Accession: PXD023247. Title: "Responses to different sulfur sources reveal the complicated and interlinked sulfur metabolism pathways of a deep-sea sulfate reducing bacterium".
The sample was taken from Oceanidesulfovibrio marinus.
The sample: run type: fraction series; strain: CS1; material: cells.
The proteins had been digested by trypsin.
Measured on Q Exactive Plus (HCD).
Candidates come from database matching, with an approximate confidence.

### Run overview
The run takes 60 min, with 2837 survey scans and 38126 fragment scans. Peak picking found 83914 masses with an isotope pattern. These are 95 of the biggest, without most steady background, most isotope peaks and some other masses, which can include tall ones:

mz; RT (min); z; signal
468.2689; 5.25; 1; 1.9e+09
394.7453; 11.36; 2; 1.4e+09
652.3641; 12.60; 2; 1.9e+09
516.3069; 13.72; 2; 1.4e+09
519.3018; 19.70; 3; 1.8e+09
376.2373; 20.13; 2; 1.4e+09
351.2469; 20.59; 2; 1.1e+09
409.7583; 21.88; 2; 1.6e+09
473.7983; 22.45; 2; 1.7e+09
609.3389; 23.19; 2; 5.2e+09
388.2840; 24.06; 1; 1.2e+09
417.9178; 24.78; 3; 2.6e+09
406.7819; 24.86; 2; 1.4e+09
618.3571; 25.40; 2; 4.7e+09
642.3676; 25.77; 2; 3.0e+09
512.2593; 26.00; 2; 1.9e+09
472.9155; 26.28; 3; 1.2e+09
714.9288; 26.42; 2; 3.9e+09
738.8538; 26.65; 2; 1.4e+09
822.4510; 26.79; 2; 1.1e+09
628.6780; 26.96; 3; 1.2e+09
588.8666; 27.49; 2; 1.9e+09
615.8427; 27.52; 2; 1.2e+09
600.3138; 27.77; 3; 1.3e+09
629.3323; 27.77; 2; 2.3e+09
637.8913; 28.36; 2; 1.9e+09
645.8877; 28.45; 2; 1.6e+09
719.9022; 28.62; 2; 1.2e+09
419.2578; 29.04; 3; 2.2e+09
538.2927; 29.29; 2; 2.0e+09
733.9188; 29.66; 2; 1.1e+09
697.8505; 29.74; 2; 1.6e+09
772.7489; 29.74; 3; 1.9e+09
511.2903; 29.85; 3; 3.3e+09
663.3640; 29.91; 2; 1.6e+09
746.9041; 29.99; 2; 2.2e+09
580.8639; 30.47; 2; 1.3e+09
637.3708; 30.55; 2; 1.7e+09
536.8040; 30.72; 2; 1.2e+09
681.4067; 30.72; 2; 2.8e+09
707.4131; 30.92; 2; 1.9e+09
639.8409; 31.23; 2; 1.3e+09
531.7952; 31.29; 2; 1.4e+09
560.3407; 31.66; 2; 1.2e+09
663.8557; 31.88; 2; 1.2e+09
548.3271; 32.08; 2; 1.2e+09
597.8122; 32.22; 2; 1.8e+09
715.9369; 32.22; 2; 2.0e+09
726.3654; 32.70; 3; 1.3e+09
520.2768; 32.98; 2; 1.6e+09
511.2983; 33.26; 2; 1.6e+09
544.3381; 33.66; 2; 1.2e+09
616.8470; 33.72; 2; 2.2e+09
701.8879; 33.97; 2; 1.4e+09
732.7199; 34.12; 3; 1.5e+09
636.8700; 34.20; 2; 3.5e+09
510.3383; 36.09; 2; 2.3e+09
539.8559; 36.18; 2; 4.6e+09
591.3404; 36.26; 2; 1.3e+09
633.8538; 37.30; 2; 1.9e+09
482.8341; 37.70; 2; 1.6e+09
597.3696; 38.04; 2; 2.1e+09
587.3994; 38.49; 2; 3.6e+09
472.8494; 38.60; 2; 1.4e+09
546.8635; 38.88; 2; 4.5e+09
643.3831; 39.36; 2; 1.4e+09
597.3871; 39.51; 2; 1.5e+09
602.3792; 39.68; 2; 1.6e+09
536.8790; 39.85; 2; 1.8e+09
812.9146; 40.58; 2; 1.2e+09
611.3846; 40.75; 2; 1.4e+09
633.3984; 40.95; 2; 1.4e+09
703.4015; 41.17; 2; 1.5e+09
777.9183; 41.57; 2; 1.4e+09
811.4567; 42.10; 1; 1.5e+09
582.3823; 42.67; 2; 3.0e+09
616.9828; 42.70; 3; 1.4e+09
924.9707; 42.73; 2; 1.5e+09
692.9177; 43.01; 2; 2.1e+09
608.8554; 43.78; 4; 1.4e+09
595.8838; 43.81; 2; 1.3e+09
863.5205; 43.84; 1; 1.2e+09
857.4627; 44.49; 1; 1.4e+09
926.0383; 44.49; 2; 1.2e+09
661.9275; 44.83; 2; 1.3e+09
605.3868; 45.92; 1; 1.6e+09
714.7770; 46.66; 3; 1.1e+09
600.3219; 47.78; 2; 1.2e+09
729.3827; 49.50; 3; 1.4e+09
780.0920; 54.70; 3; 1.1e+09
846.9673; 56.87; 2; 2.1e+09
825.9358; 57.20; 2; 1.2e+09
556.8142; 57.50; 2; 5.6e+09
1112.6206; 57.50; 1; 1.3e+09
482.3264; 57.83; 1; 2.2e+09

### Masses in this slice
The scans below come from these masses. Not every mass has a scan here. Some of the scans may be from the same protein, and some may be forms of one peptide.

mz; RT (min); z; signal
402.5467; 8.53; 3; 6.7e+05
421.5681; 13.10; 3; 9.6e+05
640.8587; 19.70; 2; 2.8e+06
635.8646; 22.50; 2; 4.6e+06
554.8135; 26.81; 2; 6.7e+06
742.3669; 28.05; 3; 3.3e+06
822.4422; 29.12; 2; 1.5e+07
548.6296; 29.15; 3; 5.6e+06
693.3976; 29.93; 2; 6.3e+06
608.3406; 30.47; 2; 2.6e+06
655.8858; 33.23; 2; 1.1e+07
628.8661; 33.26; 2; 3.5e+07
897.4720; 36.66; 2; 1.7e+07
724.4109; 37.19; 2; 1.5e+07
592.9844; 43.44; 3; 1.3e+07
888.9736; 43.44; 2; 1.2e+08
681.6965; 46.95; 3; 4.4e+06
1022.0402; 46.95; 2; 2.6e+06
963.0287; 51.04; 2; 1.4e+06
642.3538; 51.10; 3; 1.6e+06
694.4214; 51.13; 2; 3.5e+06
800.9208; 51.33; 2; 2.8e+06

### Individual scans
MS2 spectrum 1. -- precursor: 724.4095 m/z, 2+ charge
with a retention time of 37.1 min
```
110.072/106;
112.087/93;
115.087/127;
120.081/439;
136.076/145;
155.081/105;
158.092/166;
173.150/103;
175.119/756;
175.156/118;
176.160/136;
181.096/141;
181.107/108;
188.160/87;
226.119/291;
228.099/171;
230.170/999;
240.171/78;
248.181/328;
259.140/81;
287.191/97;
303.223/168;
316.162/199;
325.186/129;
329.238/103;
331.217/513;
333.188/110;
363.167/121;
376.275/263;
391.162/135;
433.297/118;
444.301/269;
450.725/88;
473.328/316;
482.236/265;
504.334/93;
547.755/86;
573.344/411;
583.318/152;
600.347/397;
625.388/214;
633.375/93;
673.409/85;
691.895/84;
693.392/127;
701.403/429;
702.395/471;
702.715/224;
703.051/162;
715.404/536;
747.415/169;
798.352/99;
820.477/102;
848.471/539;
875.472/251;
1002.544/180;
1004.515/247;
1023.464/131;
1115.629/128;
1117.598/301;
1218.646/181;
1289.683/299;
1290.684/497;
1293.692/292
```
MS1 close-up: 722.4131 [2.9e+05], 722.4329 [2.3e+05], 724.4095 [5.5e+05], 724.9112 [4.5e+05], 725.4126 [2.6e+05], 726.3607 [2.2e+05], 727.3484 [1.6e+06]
Peptide: [+229.1629]-TLEQFPGIGTR, probability 99%
Protein: Crp/Fnr family transcriptional regulator (DQK91_04920, A0A6P1ZJV6)
Assignments:
m/z 175.119: y(1) +R
m/z 333.188: y(3) +GT
m/z 600.347: y(6) +PGI
m/z 747.415: y(7) +F
m/z 875.472: y(8) +Q
m/z 1004.515: y(9) +E
m/z 1117.598: y(10) +L
m/z 331.217: b(1) +[+229.1629]-T
m/z 444.301: b(2) +L
m/z 573.344: b(3) +E
m/z 701.403: b(4) +Q
m/z 848.471: b(5) +F
m/z 1002.544: b(7) +PG
m/z 1115.629: b(8) +I
m/z 158.092: y(1)-NH3
m/z 259.140: y(2)-NH3
m/z 316.162: y(3)-NH3
m/z 583.318: y(6)-NH3
m/z 303.223: a(1)
m/z 673.409: a(4)
m/z 820.477: a(5)
m/z 715.404: precursor-H2O++
m/z 155.081: int(PG)
m/z 325.186: int(PGIG)
m/z 112.087: R-NH3 immonium
m/z 120.081: F immonium
m/z 230.170: whole tag

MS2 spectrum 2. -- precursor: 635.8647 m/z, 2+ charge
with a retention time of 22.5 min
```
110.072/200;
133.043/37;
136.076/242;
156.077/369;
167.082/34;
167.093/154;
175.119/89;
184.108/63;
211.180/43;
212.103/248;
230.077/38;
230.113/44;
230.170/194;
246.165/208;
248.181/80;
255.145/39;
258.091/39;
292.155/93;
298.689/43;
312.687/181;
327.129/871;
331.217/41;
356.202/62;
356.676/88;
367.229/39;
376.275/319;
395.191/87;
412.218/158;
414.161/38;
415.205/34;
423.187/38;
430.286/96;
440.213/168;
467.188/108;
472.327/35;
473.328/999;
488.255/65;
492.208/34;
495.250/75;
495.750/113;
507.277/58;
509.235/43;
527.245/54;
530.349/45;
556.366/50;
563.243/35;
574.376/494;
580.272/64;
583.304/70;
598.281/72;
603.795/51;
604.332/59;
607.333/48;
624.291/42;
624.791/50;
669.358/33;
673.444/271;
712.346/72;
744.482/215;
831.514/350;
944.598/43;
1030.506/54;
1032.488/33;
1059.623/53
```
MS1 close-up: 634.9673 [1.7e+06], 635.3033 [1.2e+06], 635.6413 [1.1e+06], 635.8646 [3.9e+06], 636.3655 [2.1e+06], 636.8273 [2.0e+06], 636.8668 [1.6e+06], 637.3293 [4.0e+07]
Peptide: PNDLSAVTPK[+229.1629], probability 99%
Protein: P22 coat protein-gene protein 5 (DQK91_08575, A0A6P1ZLJ1)
Assignments:
m/z 376.275: y(1) +K[+229.1629]
m/z 473.328: y(2) +P
m/z 574.376: y(3) +T
m/z 673.444: y(4) +V
m/z 744.482: y(5) +A
m/z 831.514: y(6) +S
m/z 944.598: y(7) +L
m/z 1059.623: y(8) +D
m/z 212.103: b(2) +PN
m/z 327.129: b(3) +D
m/z 440.213: b(4) +L
m/z 527.245: b(5) +S
m/z 598.281: b(6) +A
m/z 556.366: y(3)-H2O
m/z 423.187: b(4)-NH3
m/z 509.235: b(5)-H2O
m/z 580.272: b(6)-H2O
m/z 184.108: a(2)
m/z 412.218: a(4)
m/z 230.077: int(ND)
m/z 230.170: whole tag

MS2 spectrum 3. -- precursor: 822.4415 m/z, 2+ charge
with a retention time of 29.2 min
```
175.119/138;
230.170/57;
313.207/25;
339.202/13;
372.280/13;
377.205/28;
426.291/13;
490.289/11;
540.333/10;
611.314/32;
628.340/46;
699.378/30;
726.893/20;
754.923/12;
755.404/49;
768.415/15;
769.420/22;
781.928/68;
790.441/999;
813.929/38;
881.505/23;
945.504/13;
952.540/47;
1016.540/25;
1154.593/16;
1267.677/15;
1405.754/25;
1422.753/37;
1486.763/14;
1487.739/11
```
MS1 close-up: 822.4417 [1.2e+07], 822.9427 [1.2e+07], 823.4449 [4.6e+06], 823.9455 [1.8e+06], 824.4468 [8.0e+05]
Peptide: [+229.1629]-M[+15.9949]LNNNLAPLQDR, probability 90%
Protein: P22 coat protein-gene protein 5 (DQK91_08575, A0A6P1ZLJ1)
Assignments:
m/z 175.119: y(1) +R
m/z 628.340: y(5)
m/z 699.378: y(6) +A
m/z 1154.593: y(10)
m/z 1267.677: y(11) +L
m/z 377.205: b(1) +[+229.1629]-M[+15.9949]
m/z 490.289: b(2) +L
m/z 945.504: b(6)
m/z 1016.540: b(7) +A
m/z 611.314: y(5)-NH3
m/z 426.291: b(2)-CH4SO
m/z 540.333: b(3)-CH4SO
m/z 768.415: b(5)-CH4SO
m/z 881.505: b(6)-CH4SO
m/z 952.540: b(7)-CH4SO
m/z 1405.754: b(11)-CH4SO
m/z 790.441: precursor-CH4SO++
m/z 813.929: precursor-NH3++
m/z 339.202: int(PLQ)
m/z 230.170: whole tag

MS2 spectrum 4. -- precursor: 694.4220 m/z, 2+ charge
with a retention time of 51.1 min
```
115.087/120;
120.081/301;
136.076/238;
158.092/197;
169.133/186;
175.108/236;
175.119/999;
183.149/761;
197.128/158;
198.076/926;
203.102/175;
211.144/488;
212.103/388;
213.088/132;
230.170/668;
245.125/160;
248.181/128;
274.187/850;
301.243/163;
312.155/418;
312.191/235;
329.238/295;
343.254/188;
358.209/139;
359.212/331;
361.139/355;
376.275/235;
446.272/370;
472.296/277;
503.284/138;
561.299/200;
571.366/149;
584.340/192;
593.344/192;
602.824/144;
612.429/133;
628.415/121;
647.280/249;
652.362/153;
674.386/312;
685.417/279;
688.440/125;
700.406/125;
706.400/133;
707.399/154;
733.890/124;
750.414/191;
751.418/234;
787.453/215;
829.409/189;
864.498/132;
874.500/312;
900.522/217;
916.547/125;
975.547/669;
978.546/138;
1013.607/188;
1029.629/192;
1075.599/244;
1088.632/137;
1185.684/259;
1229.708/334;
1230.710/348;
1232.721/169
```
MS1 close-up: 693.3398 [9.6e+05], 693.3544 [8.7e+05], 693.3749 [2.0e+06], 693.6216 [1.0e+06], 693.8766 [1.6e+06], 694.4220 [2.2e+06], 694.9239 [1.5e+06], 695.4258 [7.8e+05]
Peptide: [+229.1629]-ELVESLLLSR, probability 99%
Protein: Tetratricopeptide repeat protein (E8L03_09125, A0ABX6NGB3)
Assignments:
m/z 175.119: y(1) +R
m/z 688.440: y(6)
m/z 916.547: y(8) +VE
m/z 1029.629: y(9) +L
m/z 359.212: b(1) +[+229.1629]-E
m/z 472.296: b(2) +L
m/z 571.366: b(3) +V
m/z 700.406: b(4) +E
m/z 900.522: b(6) +SL
m/z 1013.607: b(7) +L
m/z 158.092: y(1)-NH3
m/z 245.125: y(2)-NH3
m/z 358.209: y(3)-NH3
m/z 685.417: precursor-H2O++
m/z 230.170: whole tag

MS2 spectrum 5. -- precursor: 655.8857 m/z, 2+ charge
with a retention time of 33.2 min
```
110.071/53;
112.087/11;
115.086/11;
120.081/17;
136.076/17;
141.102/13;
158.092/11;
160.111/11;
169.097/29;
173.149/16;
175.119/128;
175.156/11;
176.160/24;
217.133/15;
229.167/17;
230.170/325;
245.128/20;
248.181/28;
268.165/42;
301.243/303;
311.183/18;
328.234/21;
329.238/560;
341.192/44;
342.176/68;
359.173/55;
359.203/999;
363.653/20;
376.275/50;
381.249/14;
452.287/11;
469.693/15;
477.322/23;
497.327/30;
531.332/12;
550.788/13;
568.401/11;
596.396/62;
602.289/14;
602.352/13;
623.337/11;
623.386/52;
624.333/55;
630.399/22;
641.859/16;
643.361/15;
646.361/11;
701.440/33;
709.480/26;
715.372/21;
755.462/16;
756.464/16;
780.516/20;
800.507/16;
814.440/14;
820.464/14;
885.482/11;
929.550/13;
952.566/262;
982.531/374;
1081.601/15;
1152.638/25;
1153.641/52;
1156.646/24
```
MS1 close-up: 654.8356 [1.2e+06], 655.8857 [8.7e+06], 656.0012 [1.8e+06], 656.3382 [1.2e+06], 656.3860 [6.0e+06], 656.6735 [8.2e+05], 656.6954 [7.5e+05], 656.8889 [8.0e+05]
Peptide: [+229.1629]-VPAVLAGDPSR, probability 99%
Protein: histidine kinase (E8L03_15825, A0ABX6NI29)
Assignments:
m/z 175.119: y(1) +R
m/z 359.203: y(3) +PS
m/z 602.289: y(6) +AGD
m/z 715.372: y(7) +L
m/z 814.440: y(8) +V
m/z 885.482: y(9) +A
m/z 982.531: y(10) +P
m/z 329.238: b(1) +[+229.1629]-V
m/z 497.327: b(3) +PA
m/z 596.396: b(4) +V
m/z 709.480: b(5) +L
m/z 780.516: b(6) +A
m/z 952.566: b(8) +GD
m/z 158.092: y(1)-NH3
m/z 341.192: y(3)-H2O
m/z 342.176: y(3)-NH3
m/z 301.243: a(1)
m/z 568.401: a(4)
m/z 141.102: int(PA-CO)
m/z 169.097: int(PA)
m/z 268.165: int(PAV)
m/z 381.249: int(PAVL)
m/z 452.287: int(PAVLA)
m/z 112.087: R-NH3 immonium
m/z 230.170: whole tag

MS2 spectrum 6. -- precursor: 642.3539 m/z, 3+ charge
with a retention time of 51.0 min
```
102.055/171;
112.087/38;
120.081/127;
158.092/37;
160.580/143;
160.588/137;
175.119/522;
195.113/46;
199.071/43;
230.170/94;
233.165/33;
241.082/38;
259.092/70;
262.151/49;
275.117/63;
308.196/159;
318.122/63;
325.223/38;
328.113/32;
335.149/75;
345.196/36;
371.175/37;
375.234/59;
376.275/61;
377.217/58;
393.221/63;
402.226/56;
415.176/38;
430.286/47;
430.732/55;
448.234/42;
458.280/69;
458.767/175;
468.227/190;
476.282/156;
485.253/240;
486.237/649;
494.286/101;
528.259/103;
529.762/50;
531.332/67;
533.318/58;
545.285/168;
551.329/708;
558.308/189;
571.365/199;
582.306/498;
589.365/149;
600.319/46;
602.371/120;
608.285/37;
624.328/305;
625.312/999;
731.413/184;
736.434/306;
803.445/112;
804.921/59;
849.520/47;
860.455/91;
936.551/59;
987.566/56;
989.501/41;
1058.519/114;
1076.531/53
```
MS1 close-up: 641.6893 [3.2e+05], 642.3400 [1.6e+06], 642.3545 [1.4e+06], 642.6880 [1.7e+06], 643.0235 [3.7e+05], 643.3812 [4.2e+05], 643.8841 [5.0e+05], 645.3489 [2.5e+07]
Peptide: [+229.1629]-TVTAEEESIFLTISR, probability 99%
Protein: Crp/Fnr family transcriptional regulator (DQK91_04920, A0A6P1ZJV6)
Assignments:
m/z 175.119: y(1) +R
m/z 262.151: y(2) +S
m/z 375.234: y(3) +I
m/z 476.282: y(4) +T
m/z 589.365: y(5) +L
m/z 736.434: y(6) +F
m/z 849.520: y(7) +I
m/z 936.551: y(8) +S
m/z 430.286: b(2) +[+229.1629]-TV
m/z 531.332: b(3) +T
m/z 602.371: b(4) +A
m/z 731.413: b(5) +E
m/z 860.455: b(6) +E
m/z 989.501: b(7) +E
m/z 1076.531: b(8) +S
m/z 158.092: y(1)-NH3
m/z 1058.519: b(8)-H2O
m/z 102.055: E immonium
m/z 112.087: R-NH3 immonium
m/z 120.081: F immonium
m/z 230.170: whole tag

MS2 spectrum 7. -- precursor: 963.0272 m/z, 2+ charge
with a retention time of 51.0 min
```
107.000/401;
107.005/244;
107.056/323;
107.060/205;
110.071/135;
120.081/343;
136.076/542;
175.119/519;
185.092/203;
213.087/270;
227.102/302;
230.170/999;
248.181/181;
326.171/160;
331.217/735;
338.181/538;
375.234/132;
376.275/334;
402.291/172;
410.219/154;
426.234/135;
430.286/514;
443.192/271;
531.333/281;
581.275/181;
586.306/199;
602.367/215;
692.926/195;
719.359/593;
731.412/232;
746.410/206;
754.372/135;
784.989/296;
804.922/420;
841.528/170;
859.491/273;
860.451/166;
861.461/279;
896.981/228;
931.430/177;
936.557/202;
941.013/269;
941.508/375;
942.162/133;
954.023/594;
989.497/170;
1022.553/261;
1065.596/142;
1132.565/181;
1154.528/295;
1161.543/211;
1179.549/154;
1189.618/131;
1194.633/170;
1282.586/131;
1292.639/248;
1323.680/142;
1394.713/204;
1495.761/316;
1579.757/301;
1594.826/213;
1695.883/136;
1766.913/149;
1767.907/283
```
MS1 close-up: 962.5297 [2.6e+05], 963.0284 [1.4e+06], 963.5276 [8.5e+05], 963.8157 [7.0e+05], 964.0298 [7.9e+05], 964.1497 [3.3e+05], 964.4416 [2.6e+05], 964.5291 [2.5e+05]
Same neutral mass as scan 6, at another charge and at about the same time. Recurring here: that scan's b(3), b(4), b(5), b(6), b(7), y(1), y(3) and y(8).
Peptide: [+229.1629]-TVTAEEESIFLTISR, probability 99%
Protein: Crp/Fnr family transcriptional regulator (DQK91_04920, A0A6P1ZJV6)
Assignments:
m/z 175.119: y(1) +R
m/z 375.234: y(3) +IS
m/z 936.557: y(8)
m/z 1065.596: y(9) +E
m/z 1194.633: y(10) +E
m/z 1323.680: y(11) +E
m/z 1394.713: y(12) +A
m/z 1495.761: y(13) +T
m/z 1594.826: y(14) +V
m/z 331.217: b(1) +[+229.1629]-T
m/z 430.286: b(2) +V
m/z 531.333: b(3) +T
m/z 602.367: b(4) +A
m/z 731.412: b(5) +E
m/z 860.451: b(6) +E
m/z 989.497: b(7) +E
m/z 1189.618: b(9) +SI
m/z 402.291: a(2)
m/z 954.023: precursor-H2O++
m/z 120.081: F immonium
m/z 230.170: whole tag

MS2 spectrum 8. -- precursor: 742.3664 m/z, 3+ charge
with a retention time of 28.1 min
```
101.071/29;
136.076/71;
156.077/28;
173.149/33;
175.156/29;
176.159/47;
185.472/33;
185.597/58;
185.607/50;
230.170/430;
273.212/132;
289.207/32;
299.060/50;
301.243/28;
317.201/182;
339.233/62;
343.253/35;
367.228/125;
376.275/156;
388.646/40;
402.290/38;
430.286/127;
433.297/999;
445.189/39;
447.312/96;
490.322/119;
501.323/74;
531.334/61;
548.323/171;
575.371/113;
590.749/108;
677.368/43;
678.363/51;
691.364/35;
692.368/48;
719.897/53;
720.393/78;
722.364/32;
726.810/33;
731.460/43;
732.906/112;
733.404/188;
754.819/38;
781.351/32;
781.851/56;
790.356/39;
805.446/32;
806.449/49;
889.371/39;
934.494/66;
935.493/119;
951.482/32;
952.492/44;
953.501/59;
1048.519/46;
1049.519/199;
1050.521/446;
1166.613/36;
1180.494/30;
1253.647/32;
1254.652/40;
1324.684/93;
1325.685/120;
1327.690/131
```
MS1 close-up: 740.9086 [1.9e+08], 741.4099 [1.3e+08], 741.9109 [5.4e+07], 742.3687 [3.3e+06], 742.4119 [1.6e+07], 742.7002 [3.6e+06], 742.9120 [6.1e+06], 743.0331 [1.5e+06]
Peptide: none found

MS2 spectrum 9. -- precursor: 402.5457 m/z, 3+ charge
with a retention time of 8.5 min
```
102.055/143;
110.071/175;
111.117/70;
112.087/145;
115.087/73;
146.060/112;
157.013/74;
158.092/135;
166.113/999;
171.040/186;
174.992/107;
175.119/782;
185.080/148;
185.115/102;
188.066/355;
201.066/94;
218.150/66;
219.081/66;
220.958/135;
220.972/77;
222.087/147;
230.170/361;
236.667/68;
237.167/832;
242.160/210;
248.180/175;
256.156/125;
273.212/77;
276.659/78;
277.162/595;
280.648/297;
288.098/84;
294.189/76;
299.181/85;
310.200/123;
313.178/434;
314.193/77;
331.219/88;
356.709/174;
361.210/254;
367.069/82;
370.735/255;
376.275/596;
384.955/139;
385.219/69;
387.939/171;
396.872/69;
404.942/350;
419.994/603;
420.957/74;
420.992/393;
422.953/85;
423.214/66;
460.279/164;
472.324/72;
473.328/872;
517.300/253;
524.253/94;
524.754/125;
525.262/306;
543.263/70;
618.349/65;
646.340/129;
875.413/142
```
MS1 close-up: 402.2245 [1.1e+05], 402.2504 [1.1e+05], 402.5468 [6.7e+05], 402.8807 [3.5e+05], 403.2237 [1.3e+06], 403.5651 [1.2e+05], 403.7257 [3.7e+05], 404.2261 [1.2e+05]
Peptide: [+229.1629]-TEDNRWR, probability 25%
Protein: Tetratricopeptide repeat protein (E8L03_09125, A0ABX6NGB3), if the peptide is right
Assignments:
m/z 175.119: y(1) +R
m/z 517.300: y(3) +RW
m/z 875.413: y(6) +EDN
m/z 331.219: b(1) +[+229.1629]-T
m/z 423.214: b(5)++
m/z 158.092: y(1)-NH3
m/z 396.872: precursor-NH3+++
m/z 102.055: E immonium
m/z 112.087: R-NH3 immonium
m/z 230.170: whole tag

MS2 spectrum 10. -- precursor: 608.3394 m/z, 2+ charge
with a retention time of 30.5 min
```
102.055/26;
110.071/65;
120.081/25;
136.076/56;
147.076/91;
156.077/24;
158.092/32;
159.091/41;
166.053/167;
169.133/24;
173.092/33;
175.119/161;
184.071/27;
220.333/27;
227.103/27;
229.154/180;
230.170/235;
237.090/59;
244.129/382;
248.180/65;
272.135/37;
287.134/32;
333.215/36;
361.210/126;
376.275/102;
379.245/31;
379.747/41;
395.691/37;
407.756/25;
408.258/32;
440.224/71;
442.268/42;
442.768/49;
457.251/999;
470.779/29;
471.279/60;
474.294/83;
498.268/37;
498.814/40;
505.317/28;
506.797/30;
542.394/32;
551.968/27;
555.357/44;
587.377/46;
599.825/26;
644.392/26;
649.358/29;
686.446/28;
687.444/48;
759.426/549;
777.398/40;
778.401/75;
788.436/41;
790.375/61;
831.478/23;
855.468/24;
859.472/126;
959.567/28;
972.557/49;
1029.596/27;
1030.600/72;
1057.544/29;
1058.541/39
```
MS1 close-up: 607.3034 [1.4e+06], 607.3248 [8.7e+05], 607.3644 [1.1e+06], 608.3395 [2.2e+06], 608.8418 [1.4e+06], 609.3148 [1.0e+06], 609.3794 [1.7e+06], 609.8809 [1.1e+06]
Peptide: [+229.1629]-MILGDPANR, probability 99%
Protein: Tetratricopeptide repeat protein (E8L03_09125, A0ABX6NGB3)
Assignments:
m/z 175.119: y(1) +R
m/z 457.251: y(4) +PAN
m/z 855.468: y(8)
m/z 361.210: b(1) +[+229.1629]-M
m/z 474.294: b(2) +I
m/z 587.377: b(3) +L
m/z 759.426: b(5) +GD
m/z 158.092: y(1)-NH3
m/z 272.135: y(2)-NH3
m/z 440.224: y(4)-NH3
m/z 333.215: a(1)
m/z 599.825: precursor-NH3++
m/z 230.170: whole tag

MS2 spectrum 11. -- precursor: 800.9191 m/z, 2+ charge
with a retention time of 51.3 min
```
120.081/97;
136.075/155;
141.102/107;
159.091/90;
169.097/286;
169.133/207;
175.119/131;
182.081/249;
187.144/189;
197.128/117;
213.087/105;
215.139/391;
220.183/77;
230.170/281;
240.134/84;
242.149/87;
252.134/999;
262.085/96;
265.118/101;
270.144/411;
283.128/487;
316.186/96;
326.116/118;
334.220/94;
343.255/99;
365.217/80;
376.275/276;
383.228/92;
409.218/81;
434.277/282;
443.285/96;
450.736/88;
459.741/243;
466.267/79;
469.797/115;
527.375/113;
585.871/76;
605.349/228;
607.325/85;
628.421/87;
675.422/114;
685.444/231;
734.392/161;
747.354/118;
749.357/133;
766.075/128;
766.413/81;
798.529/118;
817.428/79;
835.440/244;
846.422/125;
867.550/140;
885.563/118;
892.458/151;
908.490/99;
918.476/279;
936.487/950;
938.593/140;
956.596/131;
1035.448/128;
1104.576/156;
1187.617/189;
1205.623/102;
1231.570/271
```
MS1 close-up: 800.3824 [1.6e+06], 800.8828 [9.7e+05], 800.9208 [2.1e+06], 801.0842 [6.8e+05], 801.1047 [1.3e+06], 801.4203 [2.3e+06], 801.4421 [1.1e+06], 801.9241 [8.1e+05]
Peptide: [+229.1629]-FLDETTPATLTY, probability 99%
Protein: Sorbosone dehydrogenase family protein (E8L03_02330, A0ABX6NDK2)
Assignments:
m/z 182.081: y(1) +Y
m/z 283.128: y(2) +T
m/z 605.349: b(3) +[+229.1629]-FLD
m/z 734.392: b(4) +E
m/z 835.440: b(5) +T
m/z 936.487: b(6) +T
m/z 1104.576: b(8) +PA
m/z 1205.623: b(9) +T
m/z 265.118: y(2)-H2O
m/z 817.428: b(5)-H2O
m/z 918.476: b(6)-H2O
m/z 1187.617: b(9)-H2O
m/z 908.490: a(6)
m/z 252.134: int(TPA-H2O)
m/z 270.144: int(TPA)
m/z 316.186: int(TLT)
m/z 383.228: int(PATL)
m/z 120.081: F immonium
m/z 136.075: Y immonium
m/z 230.170: whole tag

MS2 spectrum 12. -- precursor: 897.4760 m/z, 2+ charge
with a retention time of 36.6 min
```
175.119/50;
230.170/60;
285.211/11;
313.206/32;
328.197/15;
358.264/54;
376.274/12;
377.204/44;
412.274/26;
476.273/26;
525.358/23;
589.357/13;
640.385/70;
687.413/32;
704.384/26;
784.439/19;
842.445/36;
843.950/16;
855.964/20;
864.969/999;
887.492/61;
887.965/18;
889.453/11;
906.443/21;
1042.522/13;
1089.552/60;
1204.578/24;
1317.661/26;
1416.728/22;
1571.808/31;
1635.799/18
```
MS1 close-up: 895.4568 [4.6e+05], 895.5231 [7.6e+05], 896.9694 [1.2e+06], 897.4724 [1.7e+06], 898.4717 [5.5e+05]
Peptide: [+229.1629]-M[+15.9949]VIDSDAEASALGLR via the M+1 peak, probability 99%
Protein: P22 coat protein-gene protein 5 (DQK91_08575, A0A6P1ZLJ1)
Assignments:
m/z 175.119: y(1) +R
m/z 687.413: y(7)
m/z 887.492: y(9) +AE
m/z 1089.552: y(11) +SD
m/z 1204.578: y(12) +D
m/z 1317.661: y(13) +I
m/z 1416.728: y(14) +V
m/z 377.204: b(1) +[+229.1629]-M[+15.9949]
m/z 476.273: b(2) +V
m/z 589.357: b(3) +I
m/z 704.384: b(4) +D
m/z 906.443: b(6) +SD
m/z 328.197: y(3)-NH3
m/z 412.274: b(2)-CH4SO
m/z 525.358: b(3)-CH4SO
m/z 640.385: b(4)-CH4SO
m/z 842.445: b(6)-CH4SO
m/z 1042.522: b(8)-CH4SO
m/z 864.969: precursor-CH4SO++
m/z 887.965: precursor-H2O++
m/z 230.170: whole tag

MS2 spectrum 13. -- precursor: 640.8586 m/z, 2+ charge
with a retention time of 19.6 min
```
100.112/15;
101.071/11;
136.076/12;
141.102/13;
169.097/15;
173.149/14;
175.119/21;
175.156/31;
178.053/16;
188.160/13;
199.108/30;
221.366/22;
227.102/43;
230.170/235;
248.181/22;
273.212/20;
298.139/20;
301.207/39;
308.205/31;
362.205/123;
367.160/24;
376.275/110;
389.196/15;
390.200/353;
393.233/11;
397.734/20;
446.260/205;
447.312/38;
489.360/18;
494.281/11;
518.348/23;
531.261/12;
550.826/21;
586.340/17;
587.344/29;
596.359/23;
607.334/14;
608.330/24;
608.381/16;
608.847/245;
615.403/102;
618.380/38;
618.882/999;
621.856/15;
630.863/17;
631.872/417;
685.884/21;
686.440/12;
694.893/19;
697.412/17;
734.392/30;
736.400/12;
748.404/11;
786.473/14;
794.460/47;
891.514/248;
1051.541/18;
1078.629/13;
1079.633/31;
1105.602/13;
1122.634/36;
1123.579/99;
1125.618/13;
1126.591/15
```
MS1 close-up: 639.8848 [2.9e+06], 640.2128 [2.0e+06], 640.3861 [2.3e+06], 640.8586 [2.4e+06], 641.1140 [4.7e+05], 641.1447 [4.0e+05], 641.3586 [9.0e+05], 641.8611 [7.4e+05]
Peptide: [+229.1629]-C[+57.0215]PPTGYK[+229.1629], probability 98%
Protein: Sorbosone dehydrogenase family protein (E8L03_02330, A0ABX6NDK2)
Assignments:
m/z 376.275: y(1) +K[+229.1629]
m/z 596.359: y(3) +GY
m/z 697.412: y(4) +T
m/z 794.460: y(5) +P
m/z 397.734: y(5)++
m/z 891.514: y(6) +P
m/z 446.260: y(6)++
m/z 390.200: b(1) +[+229.1629]-C[+57.0215]
m/z 362.205: a(1)
m/z 136.076: Y immonium
m/z 230.170: whole tag

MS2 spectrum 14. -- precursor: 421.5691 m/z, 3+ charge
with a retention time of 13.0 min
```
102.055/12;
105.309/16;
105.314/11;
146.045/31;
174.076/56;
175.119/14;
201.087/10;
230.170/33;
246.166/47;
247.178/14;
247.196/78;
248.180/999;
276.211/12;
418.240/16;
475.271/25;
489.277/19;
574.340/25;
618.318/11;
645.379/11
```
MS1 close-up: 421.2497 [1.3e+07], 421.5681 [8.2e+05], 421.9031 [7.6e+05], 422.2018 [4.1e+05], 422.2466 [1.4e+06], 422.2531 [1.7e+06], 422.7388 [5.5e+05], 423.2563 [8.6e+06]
Peptide: [+229.1629]-GTSVAEATAAR, probability 90%
Protein: P22 coat protein-gene protein 5 (DQK91_08575, A0A6P1ZLJ1)
Assignments:
m/z 175.119: y(1) +R
m/z 418.240: y(4) +TAA
m/z 489.277: y(5) +A
m/z 618.318: y(6) +E
m/z 475.271: b(3) +[+229.1629]-GTS
m/z 574.340: b(4) +V
m/z 645.379: b(5) +A
m/z 102.055: E immonium
m/z 230.170: whole tag

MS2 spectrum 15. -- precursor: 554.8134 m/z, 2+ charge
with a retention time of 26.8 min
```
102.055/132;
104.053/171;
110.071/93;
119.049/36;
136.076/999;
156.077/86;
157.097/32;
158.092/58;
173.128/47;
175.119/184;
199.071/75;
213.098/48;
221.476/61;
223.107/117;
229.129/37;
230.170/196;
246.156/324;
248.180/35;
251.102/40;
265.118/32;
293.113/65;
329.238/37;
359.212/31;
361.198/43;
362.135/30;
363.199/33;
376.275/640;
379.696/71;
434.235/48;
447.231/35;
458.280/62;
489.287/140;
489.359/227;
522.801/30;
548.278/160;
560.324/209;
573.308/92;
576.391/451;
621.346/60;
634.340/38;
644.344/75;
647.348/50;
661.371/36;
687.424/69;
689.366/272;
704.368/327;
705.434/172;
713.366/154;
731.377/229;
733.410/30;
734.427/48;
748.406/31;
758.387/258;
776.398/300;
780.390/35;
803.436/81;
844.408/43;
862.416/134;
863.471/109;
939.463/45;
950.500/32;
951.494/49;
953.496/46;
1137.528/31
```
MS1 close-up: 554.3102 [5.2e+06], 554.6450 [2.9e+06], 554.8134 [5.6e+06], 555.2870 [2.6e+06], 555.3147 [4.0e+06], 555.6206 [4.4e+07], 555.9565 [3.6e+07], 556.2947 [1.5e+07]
Peptide: [+229.1629]-VEYLEAR, probability 99%
Protein: V-type ATP synthase subunit I (E8L03_09880, A0ABX6NF28)
Assignments:
m/z 175.119: y(1) +R
m/z 246.156: y(2) +A
m/z 780.390: y(6)
m/z 329.238: b(1) +[+229.1629]-V
m/z 458.280: b(2) +E
m/z 621.346: b(3) +Y
m/z 734.427: b(4) +L
m/z 863.471: b(5) +E
m/z 158.092: y(1)-NH3
m/z 229.129: y(2)-NH3
m/z 102.055: E immonium
m/z 136.076: Y immonium
m/z 230.170: whole tag

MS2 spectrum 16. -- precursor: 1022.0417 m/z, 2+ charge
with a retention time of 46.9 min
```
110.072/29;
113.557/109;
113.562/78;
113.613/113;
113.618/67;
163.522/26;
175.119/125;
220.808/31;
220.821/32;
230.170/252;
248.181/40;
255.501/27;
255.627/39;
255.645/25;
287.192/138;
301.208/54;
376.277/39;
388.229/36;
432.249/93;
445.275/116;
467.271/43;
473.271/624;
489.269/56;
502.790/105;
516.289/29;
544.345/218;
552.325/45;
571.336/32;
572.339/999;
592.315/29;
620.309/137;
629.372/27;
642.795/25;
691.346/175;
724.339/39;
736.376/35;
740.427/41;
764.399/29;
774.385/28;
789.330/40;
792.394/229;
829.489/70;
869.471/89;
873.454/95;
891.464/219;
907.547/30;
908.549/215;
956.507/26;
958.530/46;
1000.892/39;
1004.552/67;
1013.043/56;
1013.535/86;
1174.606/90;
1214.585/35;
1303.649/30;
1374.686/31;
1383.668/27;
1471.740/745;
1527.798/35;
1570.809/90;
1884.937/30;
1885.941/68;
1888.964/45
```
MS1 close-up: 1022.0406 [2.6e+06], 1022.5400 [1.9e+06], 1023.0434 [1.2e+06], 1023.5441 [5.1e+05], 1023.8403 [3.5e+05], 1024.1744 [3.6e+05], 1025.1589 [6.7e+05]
Peptide: [+229.1629]-GWVPAESEESLLQAAAR, probability 99%
Protein: V-type ATP synthase subunit I (E8L03_09880, A0ABX6NF28)
Assignments:
m/z 175.119: y(1) +R
m/z 388.229: y(4) +AAA
m/z 516.289: y(5) +Q
m/z 629.372: y(6) +L
m/z 829.489: y(8) +SL
m/z 958.530: y(9) +E
m/z 1174.606: y(11) +SE
m/z 1303.649: y(12) +E
m/z 1374.686: y(13) +A
m/z 1471.740: y(14) +P
m/z 736.376: y(14)++
m/z 1570.809: y(15) +V
m/z 287.192: b(1) +[+229.1629]-G
m/z 473.271: b(2) +W
m/z 572.339: b(3) +V
m/z 740.427: b(5) +PA
m/z 869.471: b(6) +E
m/z 956.507: b(7) +S
m/z 1214.585: b(9) +EE
m/z 1527.798: b(12) +SLL
m/z 445.275: a(2)
m/z 544.345: a(3)
m/z 1013.043: precursor-H2O++
m/z 1013.535: precursor-NH3++
m/z 230.170: whole tag

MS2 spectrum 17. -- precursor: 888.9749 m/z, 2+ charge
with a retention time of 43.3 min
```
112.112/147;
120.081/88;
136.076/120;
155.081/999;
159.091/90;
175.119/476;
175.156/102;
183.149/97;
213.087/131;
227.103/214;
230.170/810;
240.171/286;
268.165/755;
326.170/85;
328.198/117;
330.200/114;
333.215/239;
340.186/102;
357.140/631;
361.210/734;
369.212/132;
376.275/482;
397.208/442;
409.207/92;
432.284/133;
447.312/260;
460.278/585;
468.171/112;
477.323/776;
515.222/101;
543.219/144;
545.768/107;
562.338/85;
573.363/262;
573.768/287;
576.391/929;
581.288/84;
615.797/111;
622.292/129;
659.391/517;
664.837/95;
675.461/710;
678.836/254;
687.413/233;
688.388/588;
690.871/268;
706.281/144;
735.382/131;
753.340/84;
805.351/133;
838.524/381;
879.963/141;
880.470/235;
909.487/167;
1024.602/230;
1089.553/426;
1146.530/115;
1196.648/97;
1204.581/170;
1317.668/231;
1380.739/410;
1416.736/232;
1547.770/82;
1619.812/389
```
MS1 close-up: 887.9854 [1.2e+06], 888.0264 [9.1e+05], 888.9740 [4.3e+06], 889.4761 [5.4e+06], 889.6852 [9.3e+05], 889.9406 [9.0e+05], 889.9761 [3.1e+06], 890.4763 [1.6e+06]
Peptide: [+229.1629]-MVIDSDAEASALGLR, probability 90%
Protein: P22 coat protein-gene protein 5 (DQK91_08575, A0A6P1ZLJ1)
Assignments:
m/z 175.119: y(1) +R
m/z 687.413: y(7)
m/z 1089.553: y(11)
m/z 1204.581: y(12) +D
m/z 1317.668: y(13) +I
m/z 1416.736: y(14) +V
m/z 361.210: b(1) +[+229.1629]-M
m/z 460.278: b(2) +V
m/z 573.363: b(3) +I
m/z 688.388: b(4) +D
m/z 328.198: y(3)-NH3
m/z 333.215: a(1)
m/z 432.284: a(2)
m/z 879.963: precursor-H2O++
m/z 230.170: whole tag
m/z 880.470: precursor-H2O++ iso1

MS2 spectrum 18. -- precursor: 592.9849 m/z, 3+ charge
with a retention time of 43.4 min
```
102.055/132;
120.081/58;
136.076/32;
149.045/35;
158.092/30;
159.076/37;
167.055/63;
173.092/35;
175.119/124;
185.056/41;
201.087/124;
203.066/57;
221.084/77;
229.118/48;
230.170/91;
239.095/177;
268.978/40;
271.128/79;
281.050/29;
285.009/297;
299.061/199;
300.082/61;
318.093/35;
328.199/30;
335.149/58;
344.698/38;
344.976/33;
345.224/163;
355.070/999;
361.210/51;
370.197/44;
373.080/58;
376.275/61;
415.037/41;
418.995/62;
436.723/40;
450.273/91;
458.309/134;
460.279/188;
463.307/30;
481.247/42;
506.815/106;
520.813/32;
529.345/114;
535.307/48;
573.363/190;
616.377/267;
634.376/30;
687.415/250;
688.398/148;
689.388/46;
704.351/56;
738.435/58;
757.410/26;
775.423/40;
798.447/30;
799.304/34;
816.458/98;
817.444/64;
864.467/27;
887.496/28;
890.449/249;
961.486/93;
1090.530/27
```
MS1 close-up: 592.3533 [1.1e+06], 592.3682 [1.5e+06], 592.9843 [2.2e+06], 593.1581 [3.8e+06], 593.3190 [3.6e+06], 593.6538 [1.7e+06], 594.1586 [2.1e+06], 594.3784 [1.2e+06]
The same neutral mass as scan 17, in a different charge state and at about the same time. The peaks in common include that scan's b(1), b(2), b(3), y(1) and y(7).
Peptide: [+229.1629]-MVIDSDAEASALGLR, probability 99%
Protein: P22 coat protein-gene protein 5 (DQK91_08575, A0A6P1ZLJ1)
Assignments:
m/z 175.119: y(1) +R
m/z 345.224: y(3) +GL
m/z 458.309: y(4) +L
m/z 529.345: y(5) +A
m/z 616.377: y(6) +S
m/z 687.415: y(7) +A
m/z 816.458: y(8) +E
m/z 887.496: y(9) +A
m/z 361.210: b(1) +[+229.1629]-M
m/z 460.279: b(2) +V
m/z 573.363: b(3) +I
m/z 775.423: b(5) +DS
m/z 890.449: b(6) +D
m/z 961.486: b(7) +A
m/z 1090.530: b(8) +E
m/z 158.092: y(1)-NH3
m/z 328.199: y(3)-NH3
m/z 798.447: y(8)-H2O
m/z 757.410: b(5)-H2O
m/z 300.082: int(DSD-H2O)
m/z 318.093: int(DSD)
m/z 102.055: E immonium
m/z 230.170: whole tag
Probably mixed in: [+229.1629]-GTFVTELSFDDC[+57.0215]R/3 at m/z 592.62, with y(2) 335.149, b(3) 535.307, b(4) 634.376, y(6) 799.304, b(6) 864.467

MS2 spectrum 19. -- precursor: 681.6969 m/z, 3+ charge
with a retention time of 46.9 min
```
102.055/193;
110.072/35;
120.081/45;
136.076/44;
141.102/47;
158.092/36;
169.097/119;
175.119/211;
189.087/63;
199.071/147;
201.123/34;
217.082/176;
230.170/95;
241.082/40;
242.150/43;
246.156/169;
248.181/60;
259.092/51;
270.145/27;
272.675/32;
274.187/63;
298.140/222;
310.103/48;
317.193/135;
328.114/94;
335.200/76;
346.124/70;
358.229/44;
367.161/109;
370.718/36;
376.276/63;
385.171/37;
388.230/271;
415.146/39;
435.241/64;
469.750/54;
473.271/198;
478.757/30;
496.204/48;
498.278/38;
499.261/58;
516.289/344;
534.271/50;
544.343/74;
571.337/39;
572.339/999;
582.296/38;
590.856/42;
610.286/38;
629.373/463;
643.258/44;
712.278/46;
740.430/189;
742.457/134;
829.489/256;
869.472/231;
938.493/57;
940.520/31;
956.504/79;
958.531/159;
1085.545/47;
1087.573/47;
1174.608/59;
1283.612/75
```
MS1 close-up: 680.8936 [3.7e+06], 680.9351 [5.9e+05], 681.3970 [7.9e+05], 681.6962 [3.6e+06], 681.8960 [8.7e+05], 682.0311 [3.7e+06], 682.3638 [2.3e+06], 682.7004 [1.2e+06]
The same neutral mass as scan 16, in a different charge state and at about the same time. The peaks in common include scan 16's b(7), y(1), y(4), y(5), y(6), y(8), y(9) and y(11).
Peptide: [+229.1629]-GWVPAESEESLLQAAAR, probability 99%
Protein: V-type ATP synthase subunit I (E8L03_09880, A0ABX6NF28)
Assignments:
m/z 175.119: y(1) +R
m/z 246.156: y(2) +A
m/z 317.193: y(3) +A
m/z 388.230: y(4) +A
m/z 516.289: y(5) +Q
m/z 629.373: y(6) +L
m/z 742.457: y(7) +L
m/z 829.489: y(8) +S
m/z 958.531: y(9) +E
m/z 1087.573: y(10) +E
m/z 1174.608: y(11) +S
m/z 473.271: b(2) +[+229.1629]-GW
m/z 572.339: b(3) +V
m/z 740.430: b(5) +PA
m/z 869.472: b(6) +E
m/z 956.504: b(7) +S
m/z 1085.545: b(8) +E
m/z 158.092: y(1)-NH3
m/z 499.261: y(5)-NH3
m/z 940.520: y(9)-H2O
m/z 938.493: b(7)-H2O
m/z 1283.612: b(10)-H2O
m/z 544.343: a(3)
m/z 141.102: int(PA-CO)
m/z 169.097: int(PA)
m/z 189.087: int(ES-CO)
m/z 199.071: int(ES-H2O)
m/z 201.123: int(SL)
m/z 217.082: int(ES)
m/z 241.082: int(EE-H2O)
m/z 242.150: int(LQ)
m/z 259.092: int(EE)
m/z 298.140: int(PAE)
m/z 328.114: int(ESE-H2O)
m/z 346.124: int(ESE)
m/z 385.171: int(PAES)
m/z 643.258: int(PAESEE)
m/z 102.055: E immonium
m/z 230.170: whole tag

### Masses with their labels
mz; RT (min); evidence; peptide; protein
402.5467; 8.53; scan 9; [+229.1629]-TEDNRWR (only a guess); Tetratricopeptide repeat protein (A0ABX6NGB3), if the peptide is right
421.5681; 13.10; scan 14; [+229.1629]-GTSVAEATAAR; P22 coat protein-gene protein 5 (A0A6P1ZLJ1)
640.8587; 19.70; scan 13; [+229.1629]-C[+57.0215]PPTGYK[+229.1629]; Sorbosone dehydrogenase family protein (A0ABX6NDK2)
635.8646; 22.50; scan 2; PNDLSAVTPK[+229.1629]; P22 coat protein-gene protein 5 (A0A6P1ZLJ1)
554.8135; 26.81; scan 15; [+229.1629]-VEYLEAR; V-type ATP synthase subunit I (A0ABX6NF28)
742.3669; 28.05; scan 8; unknown; -
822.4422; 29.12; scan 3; [+229.1629]-M[+15.9949]LNNNLAPLQDR; P22 coat protein-gene protein 5 (A0A6P1ZLJ1)
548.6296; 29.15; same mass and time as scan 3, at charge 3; [+229.1629]-M[+15.9949]LNNNLAPLQDR; P22 coat protein-gene protein 5 (A0A6P1ZLJ1)
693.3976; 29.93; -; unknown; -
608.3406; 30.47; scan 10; [+229.1629]-MILGDPANR; Tetratricopeptide repeat protein (A0ABX6NGB3)
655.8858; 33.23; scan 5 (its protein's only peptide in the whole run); [+229.1629]-VPAVLAGDPSR; histidine kinase (A0ABX6NI29) (rests on one peptide)
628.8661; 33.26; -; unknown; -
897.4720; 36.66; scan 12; [+229.1629]-M[+15.9949]VIDSDAEASALGLR via the M+1 peak; P22 coat protein-gene protein 5 (A0A6P1ZLJ1)
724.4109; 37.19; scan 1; [+229.1629]-TLEQFPGIGTR; Crp/Fnr family transcriptional regulator (A0A6P1ZJV6)
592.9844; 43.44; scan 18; [+229.1629]-MVIDSDAEASALGLR; P22 coat protein-gene protein 5 (A0A6P1ZLJ1)
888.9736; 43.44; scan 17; [+229.1629]-MVIDSDAEASALGLR; P22 coat protein-gene protein 5 (A0A6P1ZLJ1)
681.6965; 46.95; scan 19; [+229.1629]-GWVPAESEESLLQAAAR; V-type ATP synthase subunit I (A0ABX6NF28)
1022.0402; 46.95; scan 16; [+229.1629]-GWVPAESEESLLQAAAR; V-type ATP synthase subunit I (A0ABX6NF28)
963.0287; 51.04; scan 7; [+229.1629]-TVTAEEESIFLTISR; Crp/Fnr family transcriptional regulator (A0A6P1ZJV6)
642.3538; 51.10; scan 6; [+229.1629]-TVTAEEESIFLTISR; Crp/Fnr family transcriptional regulator (A0A6P1ZJV6)
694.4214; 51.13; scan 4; [+229.1629]-ELVESLLLSR; Tetratricopeptide repeat protein (A0ABX6NGB3)
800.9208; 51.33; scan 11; [+229.1629]-FLDETTPATLTY; Sorbosone dehydrogenase family protein (A0ABX6NDK2)

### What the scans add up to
- Scans 1, 6 and 7: 2 peptides of Crp/Fnr family transcriptional regulator (DQK91_04920, A0A6P1ZJV6). These scans cover residues 117-131 and 137-147 of its 179 residues.
- Scans 2, 3, 12, 14, 17 and 18: 4 peptides of P22 coat protein-gene protein 5 (DQK91_08575, A0A6P1ZLJ1). These scans cover residues 2-11, 141-151, 153-164 and 166-180 of its 384 residues.
- Scans 4 and 10: 2 peptides of Tetratricopeptide repeat protein (E8L03_09125, A0ABX6NGB3). These scans cover residues 54-62 and 505-514 of its 514 residues. Scan 9 may belong here too.
- Scans 11 and 13: 2 peptides of Sorbosone dehydrogenase family protein (E8L03_02330, A0ABX6NDK2). These scans cover residues 353-364 and 400-406 of its 469 residues.
- Scans 15, 16 and 19: 2 peptides of V-type ATP synthase subunit I (E8L03_09880, A0ABX6NF28). These scans cover residues 236-242 and 259-275 of its 610 residues.